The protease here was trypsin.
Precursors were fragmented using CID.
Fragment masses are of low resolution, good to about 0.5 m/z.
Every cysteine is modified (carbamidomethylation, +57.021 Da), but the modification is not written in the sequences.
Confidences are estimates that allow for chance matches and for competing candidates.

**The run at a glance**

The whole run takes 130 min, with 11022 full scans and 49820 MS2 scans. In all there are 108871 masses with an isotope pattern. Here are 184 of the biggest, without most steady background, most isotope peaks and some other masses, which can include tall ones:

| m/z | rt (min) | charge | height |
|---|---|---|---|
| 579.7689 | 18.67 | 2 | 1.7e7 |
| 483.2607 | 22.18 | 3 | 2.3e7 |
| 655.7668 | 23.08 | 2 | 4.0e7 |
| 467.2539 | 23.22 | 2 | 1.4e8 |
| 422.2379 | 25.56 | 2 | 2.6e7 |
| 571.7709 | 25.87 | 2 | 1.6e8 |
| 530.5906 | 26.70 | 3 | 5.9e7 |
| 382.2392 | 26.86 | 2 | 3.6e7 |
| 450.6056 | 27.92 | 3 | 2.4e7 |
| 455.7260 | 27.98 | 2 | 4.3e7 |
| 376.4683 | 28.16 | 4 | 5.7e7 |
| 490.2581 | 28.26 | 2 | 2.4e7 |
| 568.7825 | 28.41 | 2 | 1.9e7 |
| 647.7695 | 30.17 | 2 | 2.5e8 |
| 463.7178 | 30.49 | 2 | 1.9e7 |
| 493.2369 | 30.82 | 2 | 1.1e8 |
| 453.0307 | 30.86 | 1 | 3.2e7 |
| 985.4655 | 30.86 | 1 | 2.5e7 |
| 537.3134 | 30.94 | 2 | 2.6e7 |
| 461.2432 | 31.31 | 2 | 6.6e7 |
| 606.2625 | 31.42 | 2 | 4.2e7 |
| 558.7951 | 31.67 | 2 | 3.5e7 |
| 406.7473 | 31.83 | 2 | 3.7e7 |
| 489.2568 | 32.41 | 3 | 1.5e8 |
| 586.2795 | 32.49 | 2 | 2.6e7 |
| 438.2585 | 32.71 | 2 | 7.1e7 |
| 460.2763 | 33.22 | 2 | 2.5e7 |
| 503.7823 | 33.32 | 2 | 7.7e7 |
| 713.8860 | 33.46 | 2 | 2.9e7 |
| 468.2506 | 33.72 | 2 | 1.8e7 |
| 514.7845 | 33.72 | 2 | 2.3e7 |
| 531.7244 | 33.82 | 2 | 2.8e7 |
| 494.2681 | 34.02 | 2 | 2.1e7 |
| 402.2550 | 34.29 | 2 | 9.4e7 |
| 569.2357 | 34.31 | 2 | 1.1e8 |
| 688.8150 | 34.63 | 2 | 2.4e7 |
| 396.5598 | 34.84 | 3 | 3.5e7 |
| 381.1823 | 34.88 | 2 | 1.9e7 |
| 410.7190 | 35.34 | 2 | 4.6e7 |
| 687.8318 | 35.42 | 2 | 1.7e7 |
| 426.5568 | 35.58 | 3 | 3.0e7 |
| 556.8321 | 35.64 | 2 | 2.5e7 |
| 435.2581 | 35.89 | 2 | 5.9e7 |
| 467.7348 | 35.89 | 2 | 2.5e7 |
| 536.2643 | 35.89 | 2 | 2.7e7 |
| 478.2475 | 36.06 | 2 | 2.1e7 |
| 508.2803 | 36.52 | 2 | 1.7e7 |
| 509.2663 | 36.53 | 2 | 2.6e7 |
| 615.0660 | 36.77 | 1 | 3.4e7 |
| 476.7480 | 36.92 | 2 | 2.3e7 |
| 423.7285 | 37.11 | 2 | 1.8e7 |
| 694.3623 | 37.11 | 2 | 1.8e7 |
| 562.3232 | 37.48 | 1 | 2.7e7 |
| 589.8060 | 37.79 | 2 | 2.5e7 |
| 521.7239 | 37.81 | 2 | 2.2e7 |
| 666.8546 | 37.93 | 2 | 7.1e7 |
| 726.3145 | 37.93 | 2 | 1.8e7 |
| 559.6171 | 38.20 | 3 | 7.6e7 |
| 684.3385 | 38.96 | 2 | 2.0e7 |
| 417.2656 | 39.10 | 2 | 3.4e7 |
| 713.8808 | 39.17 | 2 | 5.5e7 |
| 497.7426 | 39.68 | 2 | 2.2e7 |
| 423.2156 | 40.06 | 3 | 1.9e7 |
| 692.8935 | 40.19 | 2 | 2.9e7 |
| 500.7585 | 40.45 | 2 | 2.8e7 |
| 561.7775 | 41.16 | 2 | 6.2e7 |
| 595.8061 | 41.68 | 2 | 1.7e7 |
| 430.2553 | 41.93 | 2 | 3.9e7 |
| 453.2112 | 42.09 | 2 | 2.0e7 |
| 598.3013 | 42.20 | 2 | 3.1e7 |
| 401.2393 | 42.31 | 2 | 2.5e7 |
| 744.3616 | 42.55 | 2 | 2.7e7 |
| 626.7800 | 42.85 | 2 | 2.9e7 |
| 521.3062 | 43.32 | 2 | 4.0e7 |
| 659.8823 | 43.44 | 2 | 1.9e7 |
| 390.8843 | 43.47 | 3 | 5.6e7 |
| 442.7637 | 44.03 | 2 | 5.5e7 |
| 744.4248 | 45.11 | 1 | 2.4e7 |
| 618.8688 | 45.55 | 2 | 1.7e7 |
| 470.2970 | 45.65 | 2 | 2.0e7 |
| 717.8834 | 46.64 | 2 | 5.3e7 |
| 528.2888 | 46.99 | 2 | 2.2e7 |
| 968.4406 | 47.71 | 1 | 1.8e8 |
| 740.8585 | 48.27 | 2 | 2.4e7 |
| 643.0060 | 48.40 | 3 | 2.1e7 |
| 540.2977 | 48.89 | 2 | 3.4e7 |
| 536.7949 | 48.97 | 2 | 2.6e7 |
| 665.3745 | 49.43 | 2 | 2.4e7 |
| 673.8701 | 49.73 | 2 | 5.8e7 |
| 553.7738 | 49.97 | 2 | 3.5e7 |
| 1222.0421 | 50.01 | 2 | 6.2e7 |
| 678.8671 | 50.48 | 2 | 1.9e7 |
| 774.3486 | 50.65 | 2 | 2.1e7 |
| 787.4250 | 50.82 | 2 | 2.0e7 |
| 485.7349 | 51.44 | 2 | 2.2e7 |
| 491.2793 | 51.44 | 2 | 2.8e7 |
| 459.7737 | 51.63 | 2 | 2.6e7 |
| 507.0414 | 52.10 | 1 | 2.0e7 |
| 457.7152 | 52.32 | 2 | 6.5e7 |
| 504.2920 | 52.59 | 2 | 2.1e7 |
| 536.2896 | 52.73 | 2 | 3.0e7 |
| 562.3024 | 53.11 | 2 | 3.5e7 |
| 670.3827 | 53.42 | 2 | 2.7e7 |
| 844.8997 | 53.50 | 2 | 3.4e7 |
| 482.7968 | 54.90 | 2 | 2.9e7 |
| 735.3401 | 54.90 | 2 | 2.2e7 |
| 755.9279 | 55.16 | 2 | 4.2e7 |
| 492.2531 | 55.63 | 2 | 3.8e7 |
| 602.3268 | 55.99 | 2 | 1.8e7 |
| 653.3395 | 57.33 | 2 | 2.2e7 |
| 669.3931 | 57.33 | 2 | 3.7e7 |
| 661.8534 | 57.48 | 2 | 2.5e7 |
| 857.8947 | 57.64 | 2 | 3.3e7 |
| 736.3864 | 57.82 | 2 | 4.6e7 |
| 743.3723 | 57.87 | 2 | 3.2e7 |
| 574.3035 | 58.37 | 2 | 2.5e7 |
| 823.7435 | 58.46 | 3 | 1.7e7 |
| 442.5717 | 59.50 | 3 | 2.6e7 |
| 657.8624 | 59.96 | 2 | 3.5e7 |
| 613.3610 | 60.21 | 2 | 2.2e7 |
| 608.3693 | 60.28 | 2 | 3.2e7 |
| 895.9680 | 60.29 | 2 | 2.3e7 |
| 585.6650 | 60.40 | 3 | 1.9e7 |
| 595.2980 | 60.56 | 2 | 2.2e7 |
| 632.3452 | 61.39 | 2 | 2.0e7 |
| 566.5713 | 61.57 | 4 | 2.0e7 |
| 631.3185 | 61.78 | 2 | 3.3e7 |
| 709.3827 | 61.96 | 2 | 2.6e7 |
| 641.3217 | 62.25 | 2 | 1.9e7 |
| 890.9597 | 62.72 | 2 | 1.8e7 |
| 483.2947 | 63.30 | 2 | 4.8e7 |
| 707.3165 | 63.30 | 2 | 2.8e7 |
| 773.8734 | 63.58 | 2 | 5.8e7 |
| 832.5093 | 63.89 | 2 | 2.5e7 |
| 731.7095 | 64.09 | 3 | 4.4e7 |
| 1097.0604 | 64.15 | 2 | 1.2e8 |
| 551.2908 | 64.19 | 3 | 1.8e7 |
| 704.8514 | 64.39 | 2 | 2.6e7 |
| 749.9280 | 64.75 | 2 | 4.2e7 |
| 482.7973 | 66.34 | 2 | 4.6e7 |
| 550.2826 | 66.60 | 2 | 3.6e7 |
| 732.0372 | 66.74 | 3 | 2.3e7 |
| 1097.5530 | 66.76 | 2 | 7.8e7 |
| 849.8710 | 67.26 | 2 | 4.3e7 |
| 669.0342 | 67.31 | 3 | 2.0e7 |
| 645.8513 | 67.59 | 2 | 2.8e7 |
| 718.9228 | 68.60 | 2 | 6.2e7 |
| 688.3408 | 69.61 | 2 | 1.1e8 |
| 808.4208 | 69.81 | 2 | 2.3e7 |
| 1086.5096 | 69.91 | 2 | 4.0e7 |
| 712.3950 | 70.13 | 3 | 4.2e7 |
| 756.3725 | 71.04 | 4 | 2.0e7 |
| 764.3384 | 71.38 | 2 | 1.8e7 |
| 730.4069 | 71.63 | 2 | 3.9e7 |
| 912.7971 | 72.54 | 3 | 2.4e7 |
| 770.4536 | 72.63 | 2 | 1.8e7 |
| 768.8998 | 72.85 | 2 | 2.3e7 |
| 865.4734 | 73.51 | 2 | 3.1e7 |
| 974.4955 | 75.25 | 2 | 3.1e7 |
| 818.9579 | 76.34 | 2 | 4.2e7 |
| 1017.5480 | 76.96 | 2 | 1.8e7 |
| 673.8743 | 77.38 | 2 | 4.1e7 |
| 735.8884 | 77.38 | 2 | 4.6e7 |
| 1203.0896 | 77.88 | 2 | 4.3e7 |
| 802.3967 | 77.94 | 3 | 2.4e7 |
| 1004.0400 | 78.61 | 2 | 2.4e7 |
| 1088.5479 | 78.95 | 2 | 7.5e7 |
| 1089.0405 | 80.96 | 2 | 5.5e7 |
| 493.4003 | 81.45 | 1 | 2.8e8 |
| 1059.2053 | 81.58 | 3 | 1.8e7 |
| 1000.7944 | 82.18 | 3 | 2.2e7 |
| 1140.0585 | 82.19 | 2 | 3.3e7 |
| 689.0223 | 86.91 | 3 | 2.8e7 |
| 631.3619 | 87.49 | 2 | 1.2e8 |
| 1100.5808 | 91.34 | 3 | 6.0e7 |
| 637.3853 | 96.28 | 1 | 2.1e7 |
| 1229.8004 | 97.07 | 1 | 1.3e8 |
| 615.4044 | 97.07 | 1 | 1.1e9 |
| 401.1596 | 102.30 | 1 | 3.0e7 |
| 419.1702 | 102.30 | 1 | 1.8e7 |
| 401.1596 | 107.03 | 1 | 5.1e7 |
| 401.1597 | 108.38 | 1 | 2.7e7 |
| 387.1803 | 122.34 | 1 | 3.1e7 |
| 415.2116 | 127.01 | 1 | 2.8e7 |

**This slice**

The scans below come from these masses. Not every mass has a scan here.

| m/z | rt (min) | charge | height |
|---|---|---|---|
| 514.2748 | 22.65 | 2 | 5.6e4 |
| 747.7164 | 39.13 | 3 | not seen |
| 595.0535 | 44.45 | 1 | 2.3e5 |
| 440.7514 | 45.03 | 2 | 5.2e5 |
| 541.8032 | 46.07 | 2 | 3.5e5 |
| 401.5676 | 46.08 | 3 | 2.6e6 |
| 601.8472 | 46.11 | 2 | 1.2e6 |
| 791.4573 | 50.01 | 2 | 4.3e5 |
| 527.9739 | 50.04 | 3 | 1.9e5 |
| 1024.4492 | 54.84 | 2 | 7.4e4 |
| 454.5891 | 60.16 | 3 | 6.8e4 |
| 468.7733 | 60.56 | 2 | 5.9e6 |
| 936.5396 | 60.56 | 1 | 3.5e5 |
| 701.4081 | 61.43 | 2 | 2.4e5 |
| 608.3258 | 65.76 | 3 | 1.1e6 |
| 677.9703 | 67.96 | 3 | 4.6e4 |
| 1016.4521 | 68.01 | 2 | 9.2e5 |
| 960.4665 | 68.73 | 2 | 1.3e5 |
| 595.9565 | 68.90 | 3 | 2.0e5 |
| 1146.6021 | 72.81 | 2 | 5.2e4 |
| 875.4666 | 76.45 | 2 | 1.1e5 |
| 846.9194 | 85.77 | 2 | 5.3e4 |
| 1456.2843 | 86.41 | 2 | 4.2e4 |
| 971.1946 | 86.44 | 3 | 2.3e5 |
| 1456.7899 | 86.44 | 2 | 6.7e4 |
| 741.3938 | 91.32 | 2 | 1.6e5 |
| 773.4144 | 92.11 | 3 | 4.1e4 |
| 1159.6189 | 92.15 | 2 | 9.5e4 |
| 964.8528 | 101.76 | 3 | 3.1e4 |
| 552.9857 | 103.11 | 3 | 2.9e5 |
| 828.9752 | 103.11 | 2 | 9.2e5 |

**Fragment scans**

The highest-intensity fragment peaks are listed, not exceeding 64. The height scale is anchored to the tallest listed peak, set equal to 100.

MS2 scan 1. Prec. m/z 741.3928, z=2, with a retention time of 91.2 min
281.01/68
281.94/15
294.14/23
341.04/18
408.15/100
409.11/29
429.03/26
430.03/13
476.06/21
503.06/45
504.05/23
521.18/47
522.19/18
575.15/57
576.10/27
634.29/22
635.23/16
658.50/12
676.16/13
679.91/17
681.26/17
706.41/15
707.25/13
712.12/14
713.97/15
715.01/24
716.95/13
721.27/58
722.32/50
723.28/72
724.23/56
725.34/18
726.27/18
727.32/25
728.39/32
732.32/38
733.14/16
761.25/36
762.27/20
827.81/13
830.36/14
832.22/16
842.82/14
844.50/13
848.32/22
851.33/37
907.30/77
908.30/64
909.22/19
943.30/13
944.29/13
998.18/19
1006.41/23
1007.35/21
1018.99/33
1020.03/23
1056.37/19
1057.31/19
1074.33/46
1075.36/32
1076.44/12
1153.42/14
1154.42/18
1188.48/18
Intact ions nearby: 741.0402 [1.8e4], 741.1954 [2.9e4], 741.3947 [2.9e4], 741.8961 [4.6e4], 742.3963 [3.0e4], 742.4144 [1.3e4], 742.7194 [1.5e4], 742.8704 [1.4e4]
Marked peaks: 294.14 is y(2); 408.15 is y(3); 409.11 is y(3)+i; 476.06 is b(5); 521.18 is y(4); 522.19 is y(4)+i; 575.15 is b(6); 576.10 is b(6)+i; 634.29 is y(5); 721.27 is y(6); 732.32 is p-18^2; 761.25 is b(7); 762.27 is b(7)+i; 830.36 is b(8)-18; 848.32 is b(8); 907.30 is y(7); 943.30 is b(9)-18; 1006.41 is y(8); 1056.37 is b(10)-18; 1074.33 is b(10); 1075.36 is b(10)+i; 1153.42 is y(9); 1188.48 is b(11)
Interpretation: GAAEFVWSILNFK
Confidence: 99%

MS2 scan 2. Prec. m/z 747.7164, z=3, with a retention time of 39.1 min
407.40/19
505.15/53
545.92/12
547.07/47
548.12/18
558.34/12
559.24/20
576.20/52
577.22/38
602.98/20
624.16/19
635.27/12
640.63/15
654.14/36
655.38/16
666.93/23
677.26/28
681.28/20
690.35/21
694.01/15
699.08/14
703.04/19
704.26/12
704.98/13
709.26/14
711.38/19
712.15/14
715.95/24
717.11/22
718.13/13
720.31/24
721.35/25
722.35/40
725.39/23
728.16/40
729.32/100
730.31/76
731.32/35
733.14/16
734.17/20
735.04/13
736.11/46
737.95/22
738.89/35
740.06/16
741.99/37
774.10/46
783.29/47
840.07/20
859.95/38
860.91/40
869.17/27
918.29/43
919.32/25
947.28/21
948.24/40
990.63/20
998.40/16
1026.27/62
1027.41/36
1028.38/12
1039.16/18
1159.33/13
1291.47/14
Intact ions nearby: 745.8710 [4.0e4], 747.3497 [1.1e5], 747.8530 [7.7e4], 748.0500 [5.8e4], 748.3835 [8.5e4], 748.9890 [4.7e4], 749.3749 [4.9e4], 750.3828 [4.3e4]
Marked peaks: 505.15 is b(4); 576.20 is b(5); 677.26 is b(6); 741.99 is p-18^3; 783.29 is y(14)^2; 869.17 is y(16)^2; 918.29 is b(17)^2
Interpretation: FDEIATPASRRIDPPAPEMK
Confidence: 35%

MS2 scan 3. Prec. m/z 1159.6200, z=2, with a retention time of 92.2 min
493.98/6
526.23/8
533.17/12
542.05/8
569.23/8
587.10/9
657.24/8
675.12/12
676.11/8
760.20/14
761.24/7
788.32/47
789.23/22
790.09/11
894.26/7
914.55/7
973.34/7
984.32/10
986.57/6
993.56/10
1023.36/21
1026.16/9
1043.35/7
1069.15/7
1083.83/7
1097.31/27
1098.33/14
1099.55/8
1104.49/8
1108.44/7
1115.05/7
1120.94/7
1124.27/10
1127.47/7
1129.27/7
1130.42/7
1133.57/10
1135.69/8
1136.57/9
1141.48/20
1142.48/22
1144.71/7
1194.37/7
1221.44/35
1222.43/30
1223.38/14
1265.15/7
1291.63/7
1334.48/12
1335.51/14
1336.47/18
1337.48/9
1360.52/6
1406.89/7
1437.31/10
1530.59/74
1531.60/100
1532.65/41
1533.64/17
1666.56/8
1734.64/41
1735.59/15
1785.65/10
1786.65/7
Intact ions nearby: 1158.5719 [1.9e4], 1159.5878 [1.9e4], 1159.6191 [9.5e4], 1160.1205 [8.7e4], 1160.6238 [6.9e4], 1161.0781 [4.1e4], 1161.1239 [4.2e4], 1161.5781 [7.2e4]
Marked peaks: 526.23 is b(5)-18; 533.17 is y(5); 657.24 is b(6)-18; 675.12 is b(6); 760.20 is a(7); 788.32 is b(7); 789.23 is b(7)+i; 984.32 is b(9); 1097.31 is b(10); 1098.33 is b(10)+i; 1124.27 is y(11); 1194.37 is b(11); 1221.44 is y(12); 1222.43 is y(12)+i; 1334.48 is y(13); 1530.59 is y(15); 1785.65 is b(17); 1786.65 is b(17)+i
Interpretation: MLELGMIPVLPSFSGNVPAAFK
Confidence: 90%

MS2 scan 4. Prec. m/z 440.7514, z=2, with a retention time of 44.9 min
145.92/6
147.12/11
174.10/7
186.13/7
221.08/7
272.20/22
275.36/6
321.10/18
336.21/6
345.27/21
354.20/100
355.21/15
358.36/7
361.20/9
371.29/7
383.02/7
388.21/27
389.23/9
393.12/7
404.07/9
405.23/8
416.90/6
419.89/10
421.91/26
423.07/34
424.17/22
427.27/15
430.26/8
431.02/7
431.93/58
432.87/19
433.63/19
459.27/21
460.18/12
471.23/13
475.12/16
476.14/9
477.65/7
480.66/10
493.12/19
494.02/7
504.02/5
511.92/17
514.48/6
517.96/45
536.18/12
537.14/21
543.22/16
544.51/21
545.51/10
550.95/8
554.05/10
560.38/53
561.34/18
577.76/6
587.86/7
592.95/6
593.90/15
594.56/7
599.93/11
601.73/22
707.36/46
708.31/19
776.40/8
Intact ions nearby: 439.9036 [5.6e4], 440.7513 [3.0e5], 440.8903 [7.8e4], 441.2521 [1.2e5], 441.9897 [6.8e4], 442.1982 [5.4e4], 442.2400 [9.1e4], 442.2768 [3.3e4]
Marked peaks: 145.92 is a(1); 147.12 is y(1); 174.10 is b(1); 321.10 is b(2); 354.20 is y(6)^2; 371.29 is y(3)-17; 388.21 is y(3); 389.23 is y(3)+i; 404.07 is b(3)-18; 431.93 is p-18^2; 459.27 is y(4); 475.12 is b(4)-18; 493.12 is b(4); 494.02 is b(4)+i; 560.38 is y(5); 561.34 is y(5)+i; 707.36 is y(6); 708.31 is y(6)+i
Interpretation: [+42.0106]-MFTALKK
Confidence: 90%

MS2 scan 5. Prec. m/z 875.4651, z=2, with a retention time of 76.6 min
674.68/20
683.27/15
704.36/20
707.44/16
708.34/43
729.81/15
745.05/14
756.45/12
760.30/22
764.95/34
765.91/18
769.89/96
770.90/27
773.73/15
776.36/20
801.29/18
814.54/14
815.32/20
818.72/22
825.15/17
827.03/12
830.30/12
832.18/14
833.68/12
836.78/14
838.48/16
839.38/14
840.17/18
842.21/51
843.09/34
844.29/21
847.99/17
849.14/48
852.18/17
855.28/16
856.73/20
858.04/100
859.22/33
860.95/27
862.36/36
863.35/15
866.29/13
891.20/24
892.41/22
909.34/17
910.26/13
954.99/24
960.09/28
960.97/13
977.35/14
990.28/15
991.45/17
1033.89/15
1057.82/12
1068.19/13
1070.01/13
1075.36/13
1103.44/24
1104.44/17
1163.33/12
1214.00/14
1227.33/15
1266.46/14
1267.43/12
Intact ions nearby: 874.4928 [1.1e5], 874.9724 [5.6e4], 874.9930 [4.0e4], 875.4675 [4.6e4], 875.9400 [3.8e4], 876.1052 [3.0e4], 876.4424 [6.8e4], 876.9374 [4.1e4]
Marked peaks: 760.30 is b(6); 776.36 is y(8); 866.29 is p-18^2; 891.20 is y(9); 990.28 is y(10); 1103.44 is y(11); 1104.44 is y(11)+i; 1266.46 is y(12); 1267.43 is y(12)+i
Interpretation: LPCLYLVDSGGAFLPK
Confidence: 40%

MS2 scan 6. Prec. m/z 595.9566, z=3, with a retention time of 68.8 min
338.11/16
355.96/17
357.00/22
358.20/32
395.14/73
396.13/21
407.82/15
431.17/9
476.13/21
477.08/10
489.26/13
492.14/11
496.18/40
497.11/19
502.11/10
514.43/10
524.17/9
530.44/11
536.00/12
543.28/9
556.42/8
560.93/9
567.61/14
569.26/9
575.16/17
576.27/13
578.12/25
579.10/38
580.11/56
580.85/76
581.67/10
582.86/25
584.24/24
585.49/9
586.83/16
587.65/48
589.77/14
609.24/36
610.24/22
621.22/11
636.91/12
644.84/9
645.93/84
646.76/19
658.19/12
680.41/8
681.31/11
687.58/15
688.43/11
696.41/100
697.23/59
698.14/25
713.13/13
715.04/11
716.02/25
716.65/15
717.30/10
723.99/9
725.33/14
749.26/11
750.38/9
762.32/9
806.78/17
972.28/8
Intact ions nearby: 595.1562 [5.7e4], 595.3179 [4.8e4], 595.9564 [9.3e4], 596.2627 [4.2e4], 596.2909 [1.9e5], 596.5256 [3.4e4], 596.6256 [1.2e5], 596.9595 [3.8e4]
Marked peaks: 338.11 is y(2); 358.20 is b(6)^2; 395.14 is y(3); 396.13 is y(3)+i; 407.82 is b(7)^2; 489.26 is b(8)^2; 496.18 is y(4); 609.24 is y(5); 645.93 is b(11)^2; 696.41 is b(12)^2
Interpretation: HN[+0.9840]GQNYVYSLLTGYR
Confidence: 80%
Other possibilities: HNGQN[+0.9840]YVYSLLTGYR (10%)

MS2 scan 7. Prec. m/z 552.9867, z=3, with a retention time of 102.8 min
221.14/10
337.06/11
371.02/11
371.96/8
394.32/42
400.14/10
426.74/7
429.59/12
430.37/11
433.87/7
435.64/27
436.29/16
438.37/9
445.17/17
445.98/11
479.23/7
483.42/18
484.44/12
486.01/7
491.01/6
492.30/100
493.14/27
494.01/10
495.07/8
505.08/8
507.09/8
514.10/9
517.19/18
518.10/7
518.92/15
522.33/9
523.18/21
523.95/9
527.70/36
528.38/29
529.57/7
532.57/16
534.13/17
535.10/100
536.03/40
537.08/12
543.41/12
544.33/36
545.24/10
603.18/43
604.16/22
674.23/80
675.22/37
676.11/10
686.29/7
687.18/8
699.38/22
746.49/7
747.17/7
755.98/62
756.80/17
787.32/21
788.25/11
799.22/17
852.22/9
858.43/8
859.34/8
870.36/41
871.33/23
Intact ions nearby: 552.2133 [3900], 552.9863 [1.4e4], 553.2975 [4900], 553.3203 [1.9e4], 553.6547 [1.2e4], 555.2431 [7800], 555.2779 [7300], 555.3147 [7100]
Marked peaks: 371.02 is b(4); 394.32 is y(7)^2; 400.14 is b(8)^2; 426.74 is b(9)-18^2; 429.59 is y(8)^2; 435.64 is b(9)^2; 492.30 is b(10)^2; 527.70 is b(11)^2; 603.18 is y(5); 604.16 is y(5)+i; 674.23 is y(6); 675.22 is y(6)+i; 686.29 is b(7); 699.38 is b(14)^2; 755.98 is b(15)^2; 787.32 is y(7); 788.25 is y(7)+i; 858.43 is y(8); 870.36 is b(9); 871.33 is b(9)+i
Interpretation: VGTLDSLLALADDLIK
Confidence: 90%

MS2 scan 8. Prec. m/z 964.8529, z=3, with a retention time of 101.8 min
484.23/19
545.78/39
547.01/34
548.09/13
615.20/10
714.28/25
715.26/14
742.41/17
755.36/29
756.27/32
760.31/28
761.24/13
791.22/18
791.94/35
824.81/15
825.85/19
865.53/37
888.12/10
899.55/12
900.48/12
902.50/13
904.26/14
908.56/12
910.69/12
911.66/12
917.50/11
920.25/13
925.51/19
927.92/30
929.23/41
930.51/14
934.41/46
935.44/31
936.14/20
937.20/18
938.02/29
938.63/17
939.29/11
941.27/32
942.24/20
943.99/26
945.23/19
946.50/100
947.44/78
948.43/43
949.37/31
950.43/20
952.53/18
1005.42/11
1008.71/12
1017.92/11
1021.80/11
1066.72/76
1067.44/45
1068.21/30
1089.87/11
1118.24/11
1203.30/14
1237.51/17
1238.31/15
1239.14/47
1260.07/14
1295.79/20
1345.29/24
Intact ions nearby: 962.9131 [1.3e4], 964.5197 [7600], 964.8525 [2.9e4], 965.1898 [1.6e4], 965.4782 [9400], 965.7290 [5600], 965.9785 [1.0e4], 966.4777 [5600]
Marked peaks: 714.28 is y(8); 715.26 is y(8)+i; 742.41 is b(7)-18; 760.31 is b(7); 761.24 is b(7)+i; 917.50 is y(10)-17; 934.41 is y(10); 935.44 is y(10)+i; 952.53 is y(19)^2; 1005.42 is y(11); 1017.92 is y(20)^2; 1066.72 is y(21)^2; 1118.24 is b(21)^2; 1203.30 is b(23)^2
Interpretation: VITEFGLPMGPFQLQDLAGYGVALAVGK as its M+1 isotope
Confidence: 90%

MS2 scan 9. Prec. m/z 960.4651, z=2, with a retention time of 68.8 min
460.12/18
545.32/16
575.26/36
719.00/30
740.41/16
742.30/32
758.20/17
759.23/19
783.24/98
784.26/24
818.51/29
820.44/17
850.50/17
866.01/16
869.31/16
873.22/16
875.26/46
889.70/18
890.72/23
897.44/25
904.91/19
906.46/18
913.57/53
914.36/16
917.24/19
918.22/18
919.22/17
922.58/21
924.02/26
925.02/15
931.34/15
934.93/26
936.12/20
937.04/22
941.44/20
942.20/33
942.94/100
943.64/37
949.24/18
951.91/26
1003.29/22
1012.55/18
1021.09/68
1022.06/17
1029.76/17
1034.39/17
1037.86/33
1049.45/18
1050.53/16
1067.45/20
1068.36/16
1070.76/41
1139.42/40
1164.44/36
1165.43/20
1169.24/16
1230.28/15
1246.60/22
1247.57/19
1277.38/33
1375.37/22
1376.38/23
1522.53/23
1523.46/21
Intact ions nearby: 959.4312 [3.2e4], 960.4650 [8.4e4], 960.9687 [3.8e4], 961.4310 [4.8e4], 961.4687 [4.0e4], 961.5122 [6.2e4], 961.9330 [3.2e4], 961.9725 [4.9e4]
Marked peaks: 460.12 is y(4); 545.32 is b(5); 575.26 is y(5); 818.51 is y(13)^2; 875.26 is y(7); 917.24 is b(8); 1003.29 is y(8); 1246.60 is y(10); 1247.57 is y(10)+i; 1375.37 is y(11); 1376.38 is y(11)+i; 1522.53 is y(12); 1523.46 is y(12)+i
Interpretation: GNLLFEQDQNWDTALR
Confidence: 99%

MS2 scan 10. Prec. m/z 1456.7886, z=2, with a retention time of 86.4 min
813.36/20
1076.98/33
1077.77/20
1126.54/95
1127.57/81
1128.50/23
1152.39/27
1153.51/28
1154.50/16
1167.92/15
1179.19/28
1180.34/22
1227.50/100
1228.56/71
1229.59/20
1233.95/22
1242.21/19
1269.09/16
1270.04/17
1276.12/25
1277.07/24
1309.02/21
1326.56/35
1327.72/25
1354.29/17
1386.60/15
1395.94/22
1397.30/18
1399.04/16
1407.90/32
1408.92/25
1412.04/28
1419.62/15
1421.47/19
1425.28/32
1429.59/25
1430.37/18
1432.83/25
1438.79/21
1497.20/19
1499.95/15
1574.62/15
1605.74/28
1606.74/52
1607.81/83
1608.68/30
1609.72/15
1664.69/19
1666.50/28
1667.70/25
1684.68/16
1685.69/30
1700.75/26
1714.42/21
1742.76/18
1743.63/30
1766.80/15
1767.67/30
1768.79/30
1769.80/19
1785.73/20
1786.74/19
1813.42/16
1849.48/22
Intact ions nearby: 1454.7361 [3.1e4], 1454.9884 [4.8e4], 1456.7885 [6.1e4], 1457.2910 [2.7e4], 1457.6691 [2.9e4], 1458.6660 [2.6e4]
Marked peaks: 813.36 is b(8)-18; 1126.54 is y(10); 1127.57 is y(10)+i; 1152.39 is b(11)-17; 1227.50 is y(11); 1228.56 is y(11)+i; 1326.56 is y(12); 1327.72 is y(12)+i; 1684.68 is b(16); 1742.76 is y(16); 1785.73 is b(17); 1786.74 is b(17)+i
Interpretation: FLEGIIGTPQITDSIVTPENVEILGQK as its M+1 isotope
Confidence: 55%

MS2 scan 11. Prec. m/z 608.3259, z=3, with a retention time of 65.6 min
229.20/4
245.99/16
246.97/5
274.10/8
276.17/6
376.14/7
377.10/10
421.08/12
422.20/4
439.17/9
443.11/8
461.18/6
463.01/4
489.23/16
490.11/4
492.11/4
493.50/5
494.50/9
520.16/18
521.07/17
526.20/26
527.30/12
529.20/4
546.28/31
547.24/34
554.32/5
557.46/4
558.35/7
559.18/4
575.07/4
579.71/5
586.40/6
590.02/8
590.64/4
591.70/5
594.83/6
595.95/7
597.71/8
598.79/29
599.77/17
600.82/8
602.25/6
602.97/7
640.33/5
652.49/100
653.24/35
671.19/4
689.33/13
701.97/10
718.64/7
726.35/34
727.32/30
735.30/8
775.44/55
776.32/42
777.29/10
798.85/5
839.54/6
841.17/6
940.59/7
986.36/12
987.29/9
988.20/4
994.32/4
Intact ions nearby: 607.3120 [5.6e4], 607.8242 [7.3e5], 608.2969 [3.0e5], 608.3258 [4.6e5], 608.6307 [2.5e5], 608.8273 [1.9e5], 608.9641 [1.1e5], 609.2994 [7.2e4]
Marked peaks: none made
Interpretation: no peptide assigned

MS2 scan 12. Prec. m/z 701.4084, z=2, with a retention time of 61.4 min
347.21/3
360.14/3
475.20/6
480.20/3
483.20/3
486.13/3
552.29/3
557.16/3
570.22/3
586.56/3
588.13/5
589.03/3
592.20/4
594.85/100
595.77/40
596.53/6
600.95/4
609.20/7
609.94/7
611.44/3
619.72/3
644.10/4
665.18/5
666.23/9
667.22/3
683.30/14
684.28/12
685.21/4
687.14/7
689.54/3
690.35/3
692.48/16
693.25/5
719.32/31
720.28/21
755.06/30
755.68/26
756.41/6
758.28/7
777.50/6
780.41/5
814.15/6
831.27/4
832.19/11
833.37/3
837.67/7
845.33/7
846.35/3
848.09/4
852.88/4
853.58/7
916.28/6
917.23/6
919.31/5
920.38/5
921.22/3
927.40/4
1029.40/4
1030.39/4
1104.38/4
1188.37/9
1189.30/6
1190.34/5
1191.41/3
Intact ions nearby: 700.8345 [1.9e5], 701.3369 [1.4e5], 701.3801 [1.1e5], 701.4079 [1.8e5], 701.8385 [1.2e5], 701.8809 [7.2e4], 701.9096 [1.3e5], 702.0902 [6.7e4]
Marked peaks: 347.21 is y(3); 475.20 is y(4); 483.20 is b(5); 552.29 is b(6)-18; 570.22 is b(6); 666.23 is b(7)-17 or y(12)^2; 683.30 is b(7); 692.48 is p-18^2; 719.32 is y(6); 780.41 is b(8); 832.19 is y(7); 833.37 is y(7)+i; 919.31 is y(8); 927.40 is b(9); 1029.40 is y(9)-18; 1104.38 is y(10)
Interpretation: AILGQSIPFQSLK
Confidence: 99%

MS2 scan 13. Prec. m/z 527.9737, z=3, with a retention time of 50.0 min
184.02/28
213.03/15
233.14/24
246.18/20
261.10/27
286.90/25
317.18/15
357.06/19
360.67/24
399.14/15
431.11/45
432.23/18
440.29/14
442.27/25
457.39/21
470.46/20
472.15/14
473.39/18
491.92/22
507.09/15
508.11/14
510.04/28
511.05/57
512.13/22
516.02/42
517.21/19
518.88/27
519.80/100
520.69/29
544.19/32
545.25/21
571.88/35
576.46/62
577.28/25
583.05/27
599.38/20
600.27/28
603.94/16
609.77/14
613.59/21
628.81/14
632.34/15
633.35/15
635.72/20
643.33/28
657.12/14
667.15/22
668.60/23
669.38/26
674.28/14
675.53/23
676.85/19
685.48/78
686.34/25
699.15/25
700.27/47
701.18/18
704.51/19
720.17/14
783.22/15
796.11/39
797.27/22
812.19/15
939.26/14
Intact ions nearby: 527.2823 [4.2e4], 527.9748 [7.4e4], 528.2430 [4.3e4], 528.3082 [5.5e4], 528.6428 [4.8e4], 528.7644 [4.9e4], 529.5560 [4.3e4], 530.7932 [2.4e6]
Marked peaks: 213.03 is b(2); 246.18 is y(2); 317.18 is y(3); 431.11 is y(4); 432.23 is y(4)+i; 519.80 is b(13)^2; 544.19 is y(5); 571.88 is y(13)^2; 576.46 is b(14)^2; 600.27 is y(14)^2; 635.72 is y(15)^2; 643.33 is y(6); 685.48 is y(16)^2; 700.27 is y(7); 701.18 is y(7)+i; 704.51 is b(17)^2
Interpretation: IVVAGAGSAGVGVLNAAR
Confidence: 99%

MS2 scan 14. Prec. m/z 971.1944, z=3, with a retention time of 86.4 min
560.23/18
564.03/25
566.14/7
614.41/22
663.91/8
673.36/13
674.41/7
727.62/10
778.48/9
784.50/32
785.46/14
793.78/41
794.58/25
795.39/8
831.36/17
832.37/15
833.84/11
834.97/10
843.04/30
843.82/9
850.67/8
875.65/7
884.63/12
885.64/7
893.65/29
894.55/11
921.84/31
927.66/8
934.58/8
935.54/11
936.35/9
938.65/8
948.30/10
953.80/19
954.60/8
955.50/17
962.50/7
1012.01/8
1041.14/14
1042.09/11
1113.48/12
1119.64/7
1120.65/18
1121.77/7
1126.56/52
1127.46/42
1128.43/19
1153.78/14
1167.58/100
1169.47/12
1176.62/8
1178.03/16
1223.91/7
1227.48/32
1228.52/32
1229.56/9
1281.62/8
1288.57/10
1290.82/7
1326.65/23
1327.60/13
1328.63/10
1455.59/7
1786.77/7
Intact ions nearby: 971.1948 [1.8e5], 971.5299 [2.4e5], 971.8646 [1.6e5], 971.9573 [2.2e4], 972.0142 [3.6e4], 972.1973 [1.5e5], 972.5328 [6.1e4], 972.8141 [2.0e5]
Marked peaks: 560.23 is b(5); 564.03 is y(10)^2; 614.41 is y(11)^2; 663.91 is y(12)^2; 673.36 is b(6); 674.41 is b(6)+i; 784.50 is b(15)-18^2; 793.78 is b(15)^2; 831.36 is b(8); 833.84 is b(16)-18^2; 843.04 is b(16)^2; 884.63 is b(17)-18^2; 893.65 is b(17)^2; 1041.14 is y(19)^2; 1113.48 is b(21)^2; 1126.56 is y(10); 1127.46 is y(10)+i; 1167.58 is y(22)-18^2; 1169.47 is b(11); 1176.62 is y(22)^2; 1178.03 is b(22)^2; 1227.48 is y(11); 1281.62 is b(24)-18^2; 1290.82 is b(24)^2; 1326.65 is y(12); 1327.60 is y(12)+i; 1455.59 is b(14)-17
Interpretation: FLEGIIGTPQITDSIVTPENVEILGQK
Confidence: 90%

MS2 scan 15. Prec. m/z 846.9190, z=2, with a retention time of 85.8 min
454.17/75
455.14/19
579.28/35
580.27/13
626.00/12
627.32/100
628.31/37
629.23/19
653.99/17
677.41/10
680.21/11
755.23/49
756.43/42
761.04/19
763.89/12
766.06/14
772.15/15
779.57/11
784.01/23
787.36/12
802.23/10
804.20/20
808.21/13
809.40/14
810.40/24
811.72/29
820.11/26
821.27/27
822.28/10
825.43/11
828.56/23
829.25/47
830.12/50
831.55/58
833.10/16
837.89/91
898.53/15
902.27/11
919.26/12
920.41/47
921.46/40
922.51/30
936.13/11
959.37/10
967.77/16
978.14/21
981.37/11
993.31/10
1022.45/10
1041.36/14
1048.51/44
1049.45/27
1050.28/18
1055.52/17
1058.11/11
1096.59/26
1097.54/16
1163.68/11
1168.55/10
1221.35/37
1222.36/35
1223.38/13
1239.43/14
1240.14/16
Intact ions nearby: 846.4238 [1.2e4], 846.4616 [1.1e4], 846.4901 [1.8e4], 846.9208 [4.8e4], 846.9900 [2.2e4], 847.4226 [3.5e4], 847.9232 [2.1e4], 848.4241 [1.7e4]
Marked peaks: 454.17 is y(4); 455.14 is y(4)+i; 755.23 is y(7); 837.89 is p-18^2; 902.27 is y(8); 1163.68 is y(10); 1168.55 is b(9); 1221.35 is b(10)-18; 1222.36 is b(10)-18+i; 1239.43 is b(10)
Interpretation: [+42.0106]-MEVQNFFETAPPLK
Confidence: 85%

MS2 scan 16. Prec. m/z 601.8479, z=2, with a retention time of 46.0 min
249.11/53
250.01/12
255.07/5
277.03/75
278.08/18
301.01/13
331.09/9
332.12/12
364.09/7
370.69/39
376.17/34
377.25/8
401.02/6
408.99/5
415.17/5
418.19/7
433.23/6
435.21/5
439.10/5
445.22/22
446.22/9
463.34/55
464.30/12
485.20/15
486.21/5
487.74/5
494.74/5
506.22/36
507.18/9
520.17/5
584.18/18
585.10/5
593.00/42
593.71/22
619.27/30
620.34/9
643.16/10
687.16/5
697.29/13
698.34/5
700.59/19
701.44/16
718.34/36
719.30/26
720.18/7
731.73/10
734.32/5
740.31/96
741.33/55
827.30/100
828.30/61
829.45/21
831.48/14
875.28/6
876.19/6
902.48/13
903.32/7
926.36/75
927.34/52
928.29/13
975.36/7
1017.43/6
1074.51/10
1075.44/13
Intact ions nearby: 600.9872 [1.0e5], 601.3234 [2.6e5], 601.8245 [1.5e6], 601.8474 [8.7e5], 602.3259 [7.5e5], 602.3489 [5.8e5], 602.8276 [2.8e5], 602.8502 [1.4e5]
Marked peaks: 301.01 is b(3); 485.20 is b(5); 486.21 is b(5)+i; 506.22 is y(4); 507.18 is y(4)+i; 584.18 is b(6); 585.10 is b(6)+i; 593.00 is p-18^2; 619.27 is y(5); 620.34 is y(5)+i; 697.29 is b(7); 698.34 is b(7)+i; 718.34 is y(6); 831.48 is y(7); 902.48 is y(8); 903.32 is y(8)+i; 1017.43 is y(9); 1074.51 is y(10)
Interpretation: KGDAIVLPFSR
Confidence: 99%

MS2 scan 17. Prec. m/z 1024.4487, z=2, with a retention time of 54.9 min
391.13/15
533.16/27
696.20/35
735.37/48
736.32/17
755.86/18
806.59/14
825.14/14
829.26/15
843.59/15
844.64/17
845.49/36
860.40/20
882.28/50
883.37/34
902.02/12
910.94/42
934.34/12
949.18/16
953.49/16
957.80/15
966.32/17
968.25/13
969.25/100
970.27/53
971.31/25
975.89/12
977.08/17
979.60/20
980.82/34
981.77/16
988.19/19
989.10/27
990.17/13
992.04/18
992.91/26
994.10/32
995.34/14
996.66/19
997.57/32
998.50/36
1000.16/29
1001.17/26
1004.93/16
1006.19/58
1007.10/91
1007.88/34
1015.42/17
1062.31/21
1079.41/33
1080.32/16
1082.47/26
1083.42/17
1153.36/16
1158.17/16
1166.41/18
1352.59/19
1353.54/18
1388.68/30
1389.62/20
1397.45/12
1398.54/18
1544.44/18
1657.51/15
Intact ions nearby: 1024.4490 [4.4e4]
Marked peaks: 391.13 is b(3); 533.16 is y(5); 696.20 is y(6); 825.14 is y(7); 829.26 is y(15)^2; 882.28 is y(8); 883.37 is y(8)+i; 910.94 is y(16)^2; 966.32 is b(8); 969.25 is y(9); 970.27 is y(9)+i; 1015.42 is p-18^2; 1062.31 is b(9)-17; 1079.41 is b(9); 1080.32 is b(9)+i; 1082.47 is y(10); 1083.42 is y(10)+i; 1153.36 is y(11); 1166.41 is b(10); 1352.59 is b(12); 1353.54 is b(12)+i; 1397.45 is y(13); 1544.44 is y(14); 1657.51 is y(15)
Interpretation: NLYIM[+15.9949]EDALSGEYGEDGR
Confidence: 99%

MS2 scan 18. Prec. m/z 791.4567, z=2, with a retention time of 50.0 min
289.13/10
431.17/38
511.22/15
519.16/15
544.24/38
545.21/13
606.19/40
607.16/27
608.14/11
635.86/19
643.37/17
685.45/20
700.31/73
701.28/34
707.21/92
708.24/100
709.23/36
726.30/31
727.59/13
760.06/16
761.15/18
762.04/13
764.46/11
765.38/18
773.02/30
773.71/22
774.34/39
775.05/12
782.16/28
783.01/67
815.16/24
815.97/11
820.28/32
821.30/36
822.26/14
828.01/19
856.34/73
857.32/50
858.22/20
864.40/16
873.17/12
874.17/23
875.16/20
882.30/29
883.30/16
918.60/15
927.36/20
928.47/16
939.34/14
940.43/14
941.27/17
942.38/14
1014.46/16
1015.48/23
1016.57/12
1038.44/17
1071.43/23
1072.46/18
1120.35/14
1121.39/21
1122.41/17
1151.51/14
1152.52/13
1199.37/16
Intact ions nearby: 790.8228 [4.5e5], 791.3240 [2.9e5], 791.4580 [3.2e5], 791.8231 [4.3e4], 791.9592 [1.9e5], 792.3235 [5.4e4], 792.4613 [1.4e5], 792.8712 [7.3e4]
The same neutral mass as scan 13, in a different charge state and at about the same time. Recurring here: scan 13's y(4), y(5), y(6), y(7), y(15)^2 and y(16)^2.
Marked peaks: 431.17 is y(4); 511.22 is b(6); 544.24 is y(5); 545.21 is y(5)+i; 635.86 is y(15)^2; 643.37 is y(6); 685.45 is y(16)^2; 700.31 is y(7); 701.28 is y(7)+i; 708.24 is b(9)-18; 709.23 is b(9)-18+i; 726.30 is b(9); 765.38 is b(10)-18; 856.34 is y(9); 857.32 is y(9)+i; 864.40 is b(11)-18; 882.30 is b(11); 883.30 is b(11)+i; 927.36 is y(10); 939.34 is b(12); 1014.46 is y(11); 1038.44 is b(13); 1071.43 is y(12); 1072.46 is y(12)+i; 1151.51 is b(14); 1152.52 is b(14)+i
Interpretation: IVVAGAGSAGVGVLNAAR
Confidence: 99%

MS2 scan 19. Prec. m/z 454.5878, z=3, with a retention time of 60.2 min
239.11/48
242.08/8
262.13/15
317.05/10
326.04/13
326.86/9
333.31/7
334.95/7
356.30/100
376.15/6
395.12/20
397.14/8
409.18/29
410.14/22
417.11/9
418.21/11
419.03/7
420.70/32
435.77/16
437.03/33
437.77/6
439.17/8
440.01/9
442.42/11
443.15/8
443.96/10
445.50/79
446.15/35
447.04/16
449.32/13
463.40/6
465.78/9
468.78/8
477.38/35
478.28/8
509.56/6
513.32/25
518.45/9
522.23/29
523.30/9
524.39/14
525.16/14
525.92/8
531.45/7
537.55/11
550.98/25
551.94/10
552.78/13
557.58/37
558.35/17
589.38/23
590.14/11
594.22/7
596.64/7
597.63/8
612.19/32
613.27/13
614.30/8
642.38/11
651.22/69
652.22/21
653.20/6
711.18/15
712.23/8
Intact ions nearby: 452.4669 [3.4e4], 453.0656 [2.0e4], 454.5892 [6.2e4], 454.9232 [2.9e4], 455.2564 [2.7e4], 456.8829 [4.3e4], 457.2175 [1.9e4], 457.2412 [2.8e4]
Marked peaks: 242.08 is a(2); 262.13 is y(2); 326.04 is y(5)^2; 356.30 is b(6)^2; 409.18 is y(3); 420.70 is b(7)^2; 477.38 is b(8)^2; 522.23 is y(4); 523.30 is y(4)+i; 550.98 is b(9)^2; 612.19 is b(5); 613.27 is b(5)+i; 651.22 is y(5); 652.22 is y(5)+i; 711.18 is b(6); 712.23 is b(6)+i
Interpretation: RIDNLVEIFSR
Confidence: 95%

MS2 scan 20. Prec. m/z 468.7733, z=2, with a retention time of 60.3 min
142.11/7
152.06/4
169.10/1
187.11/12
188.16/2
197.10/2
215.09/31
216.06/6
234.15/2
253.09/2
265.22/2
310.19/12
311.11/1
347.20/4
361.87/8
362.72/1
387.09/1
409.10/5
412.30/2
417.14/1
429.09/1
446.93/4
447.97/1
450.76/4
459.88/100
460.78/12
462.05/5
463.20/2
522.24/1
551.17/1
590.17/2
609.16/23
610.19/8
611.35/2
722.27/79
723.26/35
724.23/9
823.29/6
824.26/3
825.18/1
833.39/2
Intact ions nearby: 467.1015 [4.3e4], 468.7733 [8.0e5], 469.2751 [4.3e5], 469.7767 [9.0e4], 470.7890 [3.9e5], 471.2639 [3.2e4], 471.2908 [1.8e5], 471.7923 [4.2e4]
Marked peaks: 187.11 is a(2); 197.10 is b(2)-18; 215.09 is b(2); 234.15 is y(2); 310.19 is b(3)-18; 347.20 is y(3); 361.87 is y(6)^2; 459.88 is p-18^2; 462.05 is y(4); 463.20 is y(4)+i; 590.17 is b(5); 609.16 is y(5); 610.19 is y(5)+i; 722.27 is y(6); 723.26 is y(6)+i; 823.29 is y(7); 824.26 is y(7)+i
Interpretation: LTLFDLSK
Confidence: 99%

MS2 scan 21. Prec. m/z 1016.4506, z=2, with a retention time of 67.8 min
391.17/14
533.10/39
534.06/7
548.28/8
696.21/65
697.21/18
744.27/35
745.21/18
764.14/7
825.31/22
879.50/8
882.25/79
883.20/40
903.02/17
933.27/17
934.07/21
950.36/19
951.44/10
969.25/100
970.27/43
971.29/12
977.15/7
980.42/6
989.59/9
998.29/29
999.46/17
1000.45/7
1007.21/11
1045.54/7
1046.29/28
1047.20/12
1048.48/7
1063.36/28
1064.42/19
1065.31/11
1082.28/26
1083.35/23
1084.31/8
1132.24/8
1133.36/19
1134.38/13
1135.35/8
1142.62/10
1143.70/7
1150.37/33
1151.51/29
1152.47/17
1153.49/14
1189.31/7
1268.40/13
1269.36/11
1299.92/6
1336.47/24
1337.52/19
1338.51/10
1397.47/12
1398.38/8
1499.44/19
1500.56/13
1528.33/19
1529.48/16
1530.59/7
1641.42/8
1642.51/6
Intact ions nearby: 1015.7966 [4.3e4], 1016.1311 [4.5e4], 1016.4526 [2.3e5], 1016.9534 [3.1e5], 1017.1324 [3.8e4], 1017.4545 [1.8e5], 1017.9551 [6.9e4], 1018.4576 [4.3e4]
Relative to scan 17, the neutral mass is about 16.00 Da lighter. Recurring here: scan 17's b(3), y(5), y(6), y(7), y(8), y(9), y(10) and y(13). Shifted by that mass, divided by the ion's charge: scan 17's b(8) to 950.36, b(9) to 1063.36, b(10) to 1150.37, b(12) to 1336.47, y(16)^2 to 903.02.
Marked peaks: 391.17 is b(3); 533.10 is y(5); 534.06 is y(5)+i; 696.21 is y(6); 697.21 is y(6)+i; 764.14 is b(6); 825.31 is y(7); 882.25 is y(8); 883.20 is y(8)+i; 903.02 is y(16)^2; 933.27 is b(8)-17; 950.36 is b(8); 951.44 is b(8)+i; 969.25 is y(9); 970.27 is y(9)+i; 1007.21 is p-18^2; 1045.54 is b(9)-18; 1046.29 is b(9)-17; 1047.20 is b(9)-17+i; 1063.36 is b(9); 1064.42 is b(9)+i; 1082.28 is y(10); 1083.35 is y(10)+i; 1133.36 is b(10)-17; 1134.38 is b(10)-17+i; 1150.37 is b(10); 1151.51 is b(10)+i; 1189.31 is b(11)-18; 1268.40 is y(12); 1269.36 is y(12)+i; 1336.47 is b(12); 1337.52 is b(12)+i; 1397.47 is y(13); 1398.38 is y(13)+i; 1499.44 is b(13); 1500.56 is b(13)+i
Interpretation: NLYIMEDALSGEYGEDGR
Confidence: 99%

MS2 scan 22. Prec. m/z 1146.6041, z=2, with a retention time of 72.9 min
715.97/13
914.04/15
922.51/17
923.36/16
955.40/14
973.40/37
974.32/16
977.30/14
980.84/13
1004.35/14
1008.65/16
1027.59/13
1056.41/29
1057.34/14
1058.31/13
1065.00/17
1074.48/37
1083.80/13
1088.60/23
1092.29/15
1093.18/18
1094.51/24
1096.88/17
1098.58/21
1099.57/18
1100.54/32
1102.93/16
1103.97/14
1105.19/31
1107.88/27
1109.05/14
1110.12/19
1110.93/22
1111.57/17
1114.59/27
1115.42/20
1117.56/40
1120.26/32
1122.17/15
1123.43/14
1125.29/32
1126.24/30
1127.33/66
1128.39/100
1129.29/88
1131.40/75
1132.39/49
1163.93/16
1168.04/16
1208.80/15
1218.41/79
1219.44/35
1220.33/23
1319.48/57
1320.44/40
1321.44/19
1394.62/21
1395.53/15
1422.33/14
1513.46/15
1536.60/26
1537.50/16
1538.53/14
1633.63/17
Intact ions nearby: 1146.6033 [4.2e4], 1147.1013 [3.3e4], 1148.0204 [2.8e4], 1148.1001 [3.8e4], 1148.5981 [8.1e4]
Marked peaks: 955.40 is b(9)-18; 973.40 is b(9); 974.32 is b(9)+i; 1056.41 is b(10)-18; 1057.34 is b(10)-18+i; 1074.48 is b(10); 1131.40 is y(11); 1132.39 is y(11)+i; 1218.41 is y(12); 1219.44 is y(12)+i; 1319.48 is y(13); 1320.44 is y(13)+i; 1633.63 is y(16)
Interpretation: VVLAYLNSLTSPESEELAAASK
Confidence: 90%

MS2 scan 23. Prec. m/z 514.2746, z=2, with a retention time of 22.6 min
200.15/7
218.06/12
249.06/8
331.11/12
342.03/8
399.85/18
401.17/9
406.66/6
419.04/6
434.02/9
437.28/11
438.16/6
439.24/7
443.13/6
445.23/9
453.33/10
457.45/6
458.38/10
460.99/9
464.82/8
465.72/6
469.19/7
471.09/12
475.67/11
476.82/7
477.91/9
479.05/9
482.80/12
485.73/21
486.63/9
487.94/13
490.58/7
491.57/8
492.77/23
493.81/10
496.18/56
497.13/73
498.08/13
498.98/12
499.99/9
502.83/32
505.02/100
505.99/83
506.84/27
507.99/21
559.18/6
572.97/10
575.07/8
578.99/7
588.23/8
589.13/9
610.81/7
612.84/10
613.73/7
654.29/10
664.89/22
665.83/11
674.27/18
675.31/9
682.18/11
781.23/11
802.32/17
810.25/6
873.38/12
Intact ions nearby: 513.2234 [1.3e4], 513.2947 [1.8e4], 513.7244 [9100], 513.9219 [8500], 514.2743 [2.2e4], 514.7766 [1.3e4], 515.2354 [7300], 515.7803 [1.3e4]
Marked peaks: 200.15 is y(2)-18; 218.06 is y(2); 331.11 is y(3); 437.28 is y(8)^2; 469.19 is b(5); 485.73 is y(9)^2; 505.02 is p-18^2; 559.18 is y(5); 674.27 is y(6); 675.31 is y(6)+i; 802.32 is y(7); 810.25 is b(8); 873.38 is y(8)
Interpretation: GPAQDEVIAK
Confidence: 99%

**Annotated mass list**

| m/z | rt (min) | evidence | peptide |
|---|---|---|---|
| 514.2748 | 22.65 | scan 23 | GPAQDEVIAK |
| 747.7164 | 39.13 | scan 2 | FDEIATPASRRIDPPAPEMK (only a guess) |
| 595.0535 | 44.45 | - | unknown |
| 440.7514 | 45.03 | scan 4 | [+42.0106]-MFTALKK |
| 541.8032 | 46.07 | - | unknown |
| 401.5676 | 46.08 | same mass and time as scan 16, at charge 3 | KGDAIVLPFSR |
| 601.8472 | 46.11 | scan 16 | KGDAIVLPFSR |
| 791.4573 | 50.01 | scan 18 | IVVAGAGSAGVGVLNAAR |
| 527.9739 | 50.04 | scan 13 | IVVAGAGSAGVGVLNAAR |
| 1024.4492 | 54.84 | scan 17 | NLYIM[+15.9949]EDALSGEYGEDGR |
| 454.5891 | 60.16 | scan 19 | RIDNLVEIFSR |
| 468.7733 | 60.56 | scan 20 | LTLFDLSK |
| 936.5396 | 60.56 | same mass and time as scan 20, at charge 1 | LTLFDLSK |
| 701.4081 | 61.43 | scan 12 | AILGQSIPFQSLK |
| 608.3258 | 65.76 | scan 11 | unknown |
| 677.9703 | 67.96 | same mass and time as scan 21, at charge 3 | NLYIMEDALSGEYGEDGR |
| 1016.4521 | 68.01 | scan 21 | NLYIMEDALSGEYGEDGR |
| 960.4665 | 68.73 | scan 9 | GNLLFEQDQNWDTALR |
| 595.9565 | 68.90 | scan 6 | HN[+0.9840]GQNYVYSLLTGYR (site uncertain) |
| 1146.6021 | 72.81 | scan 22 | VVLAYLNSLTSPESEELAAASK |
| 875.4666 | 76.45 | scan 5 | LPCLYLVDSGGAFLPK (only a guess) |
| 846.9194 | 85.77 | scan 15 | [+42.0106]-MEVQNFFETAPPLK |
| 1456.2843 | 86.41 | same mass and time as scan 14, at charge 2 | FLEGIIGTPQITDSIVTPENVEILGQK |
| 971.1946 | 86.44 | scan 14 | FLEGIIGTPQITDSIVTPENVEILGQK |
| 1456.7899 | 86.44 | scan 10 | FLEGIIGTPQITDSIVTPENVEILGQK as its M+1 isotope (uncertain) |
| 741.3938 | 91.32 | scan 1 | GAAEFVWSILNFK |
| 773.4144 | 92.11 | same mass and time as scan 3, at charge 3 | MLELGMIPVLPSFSGNVPAAFK |
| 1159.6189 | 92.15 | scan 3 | MLELGMIPVLPSFSGNVPAAFK |
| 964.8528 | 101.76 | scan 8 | VITEFGLPMGPFQLQDLAGYGVALAVGK as its M+1 isotope |
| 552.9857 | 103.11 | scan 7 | VGTLDSLLALADDLIK |
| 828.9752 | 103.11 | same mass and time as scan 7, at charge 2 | VGTLDSLLALADDLIK |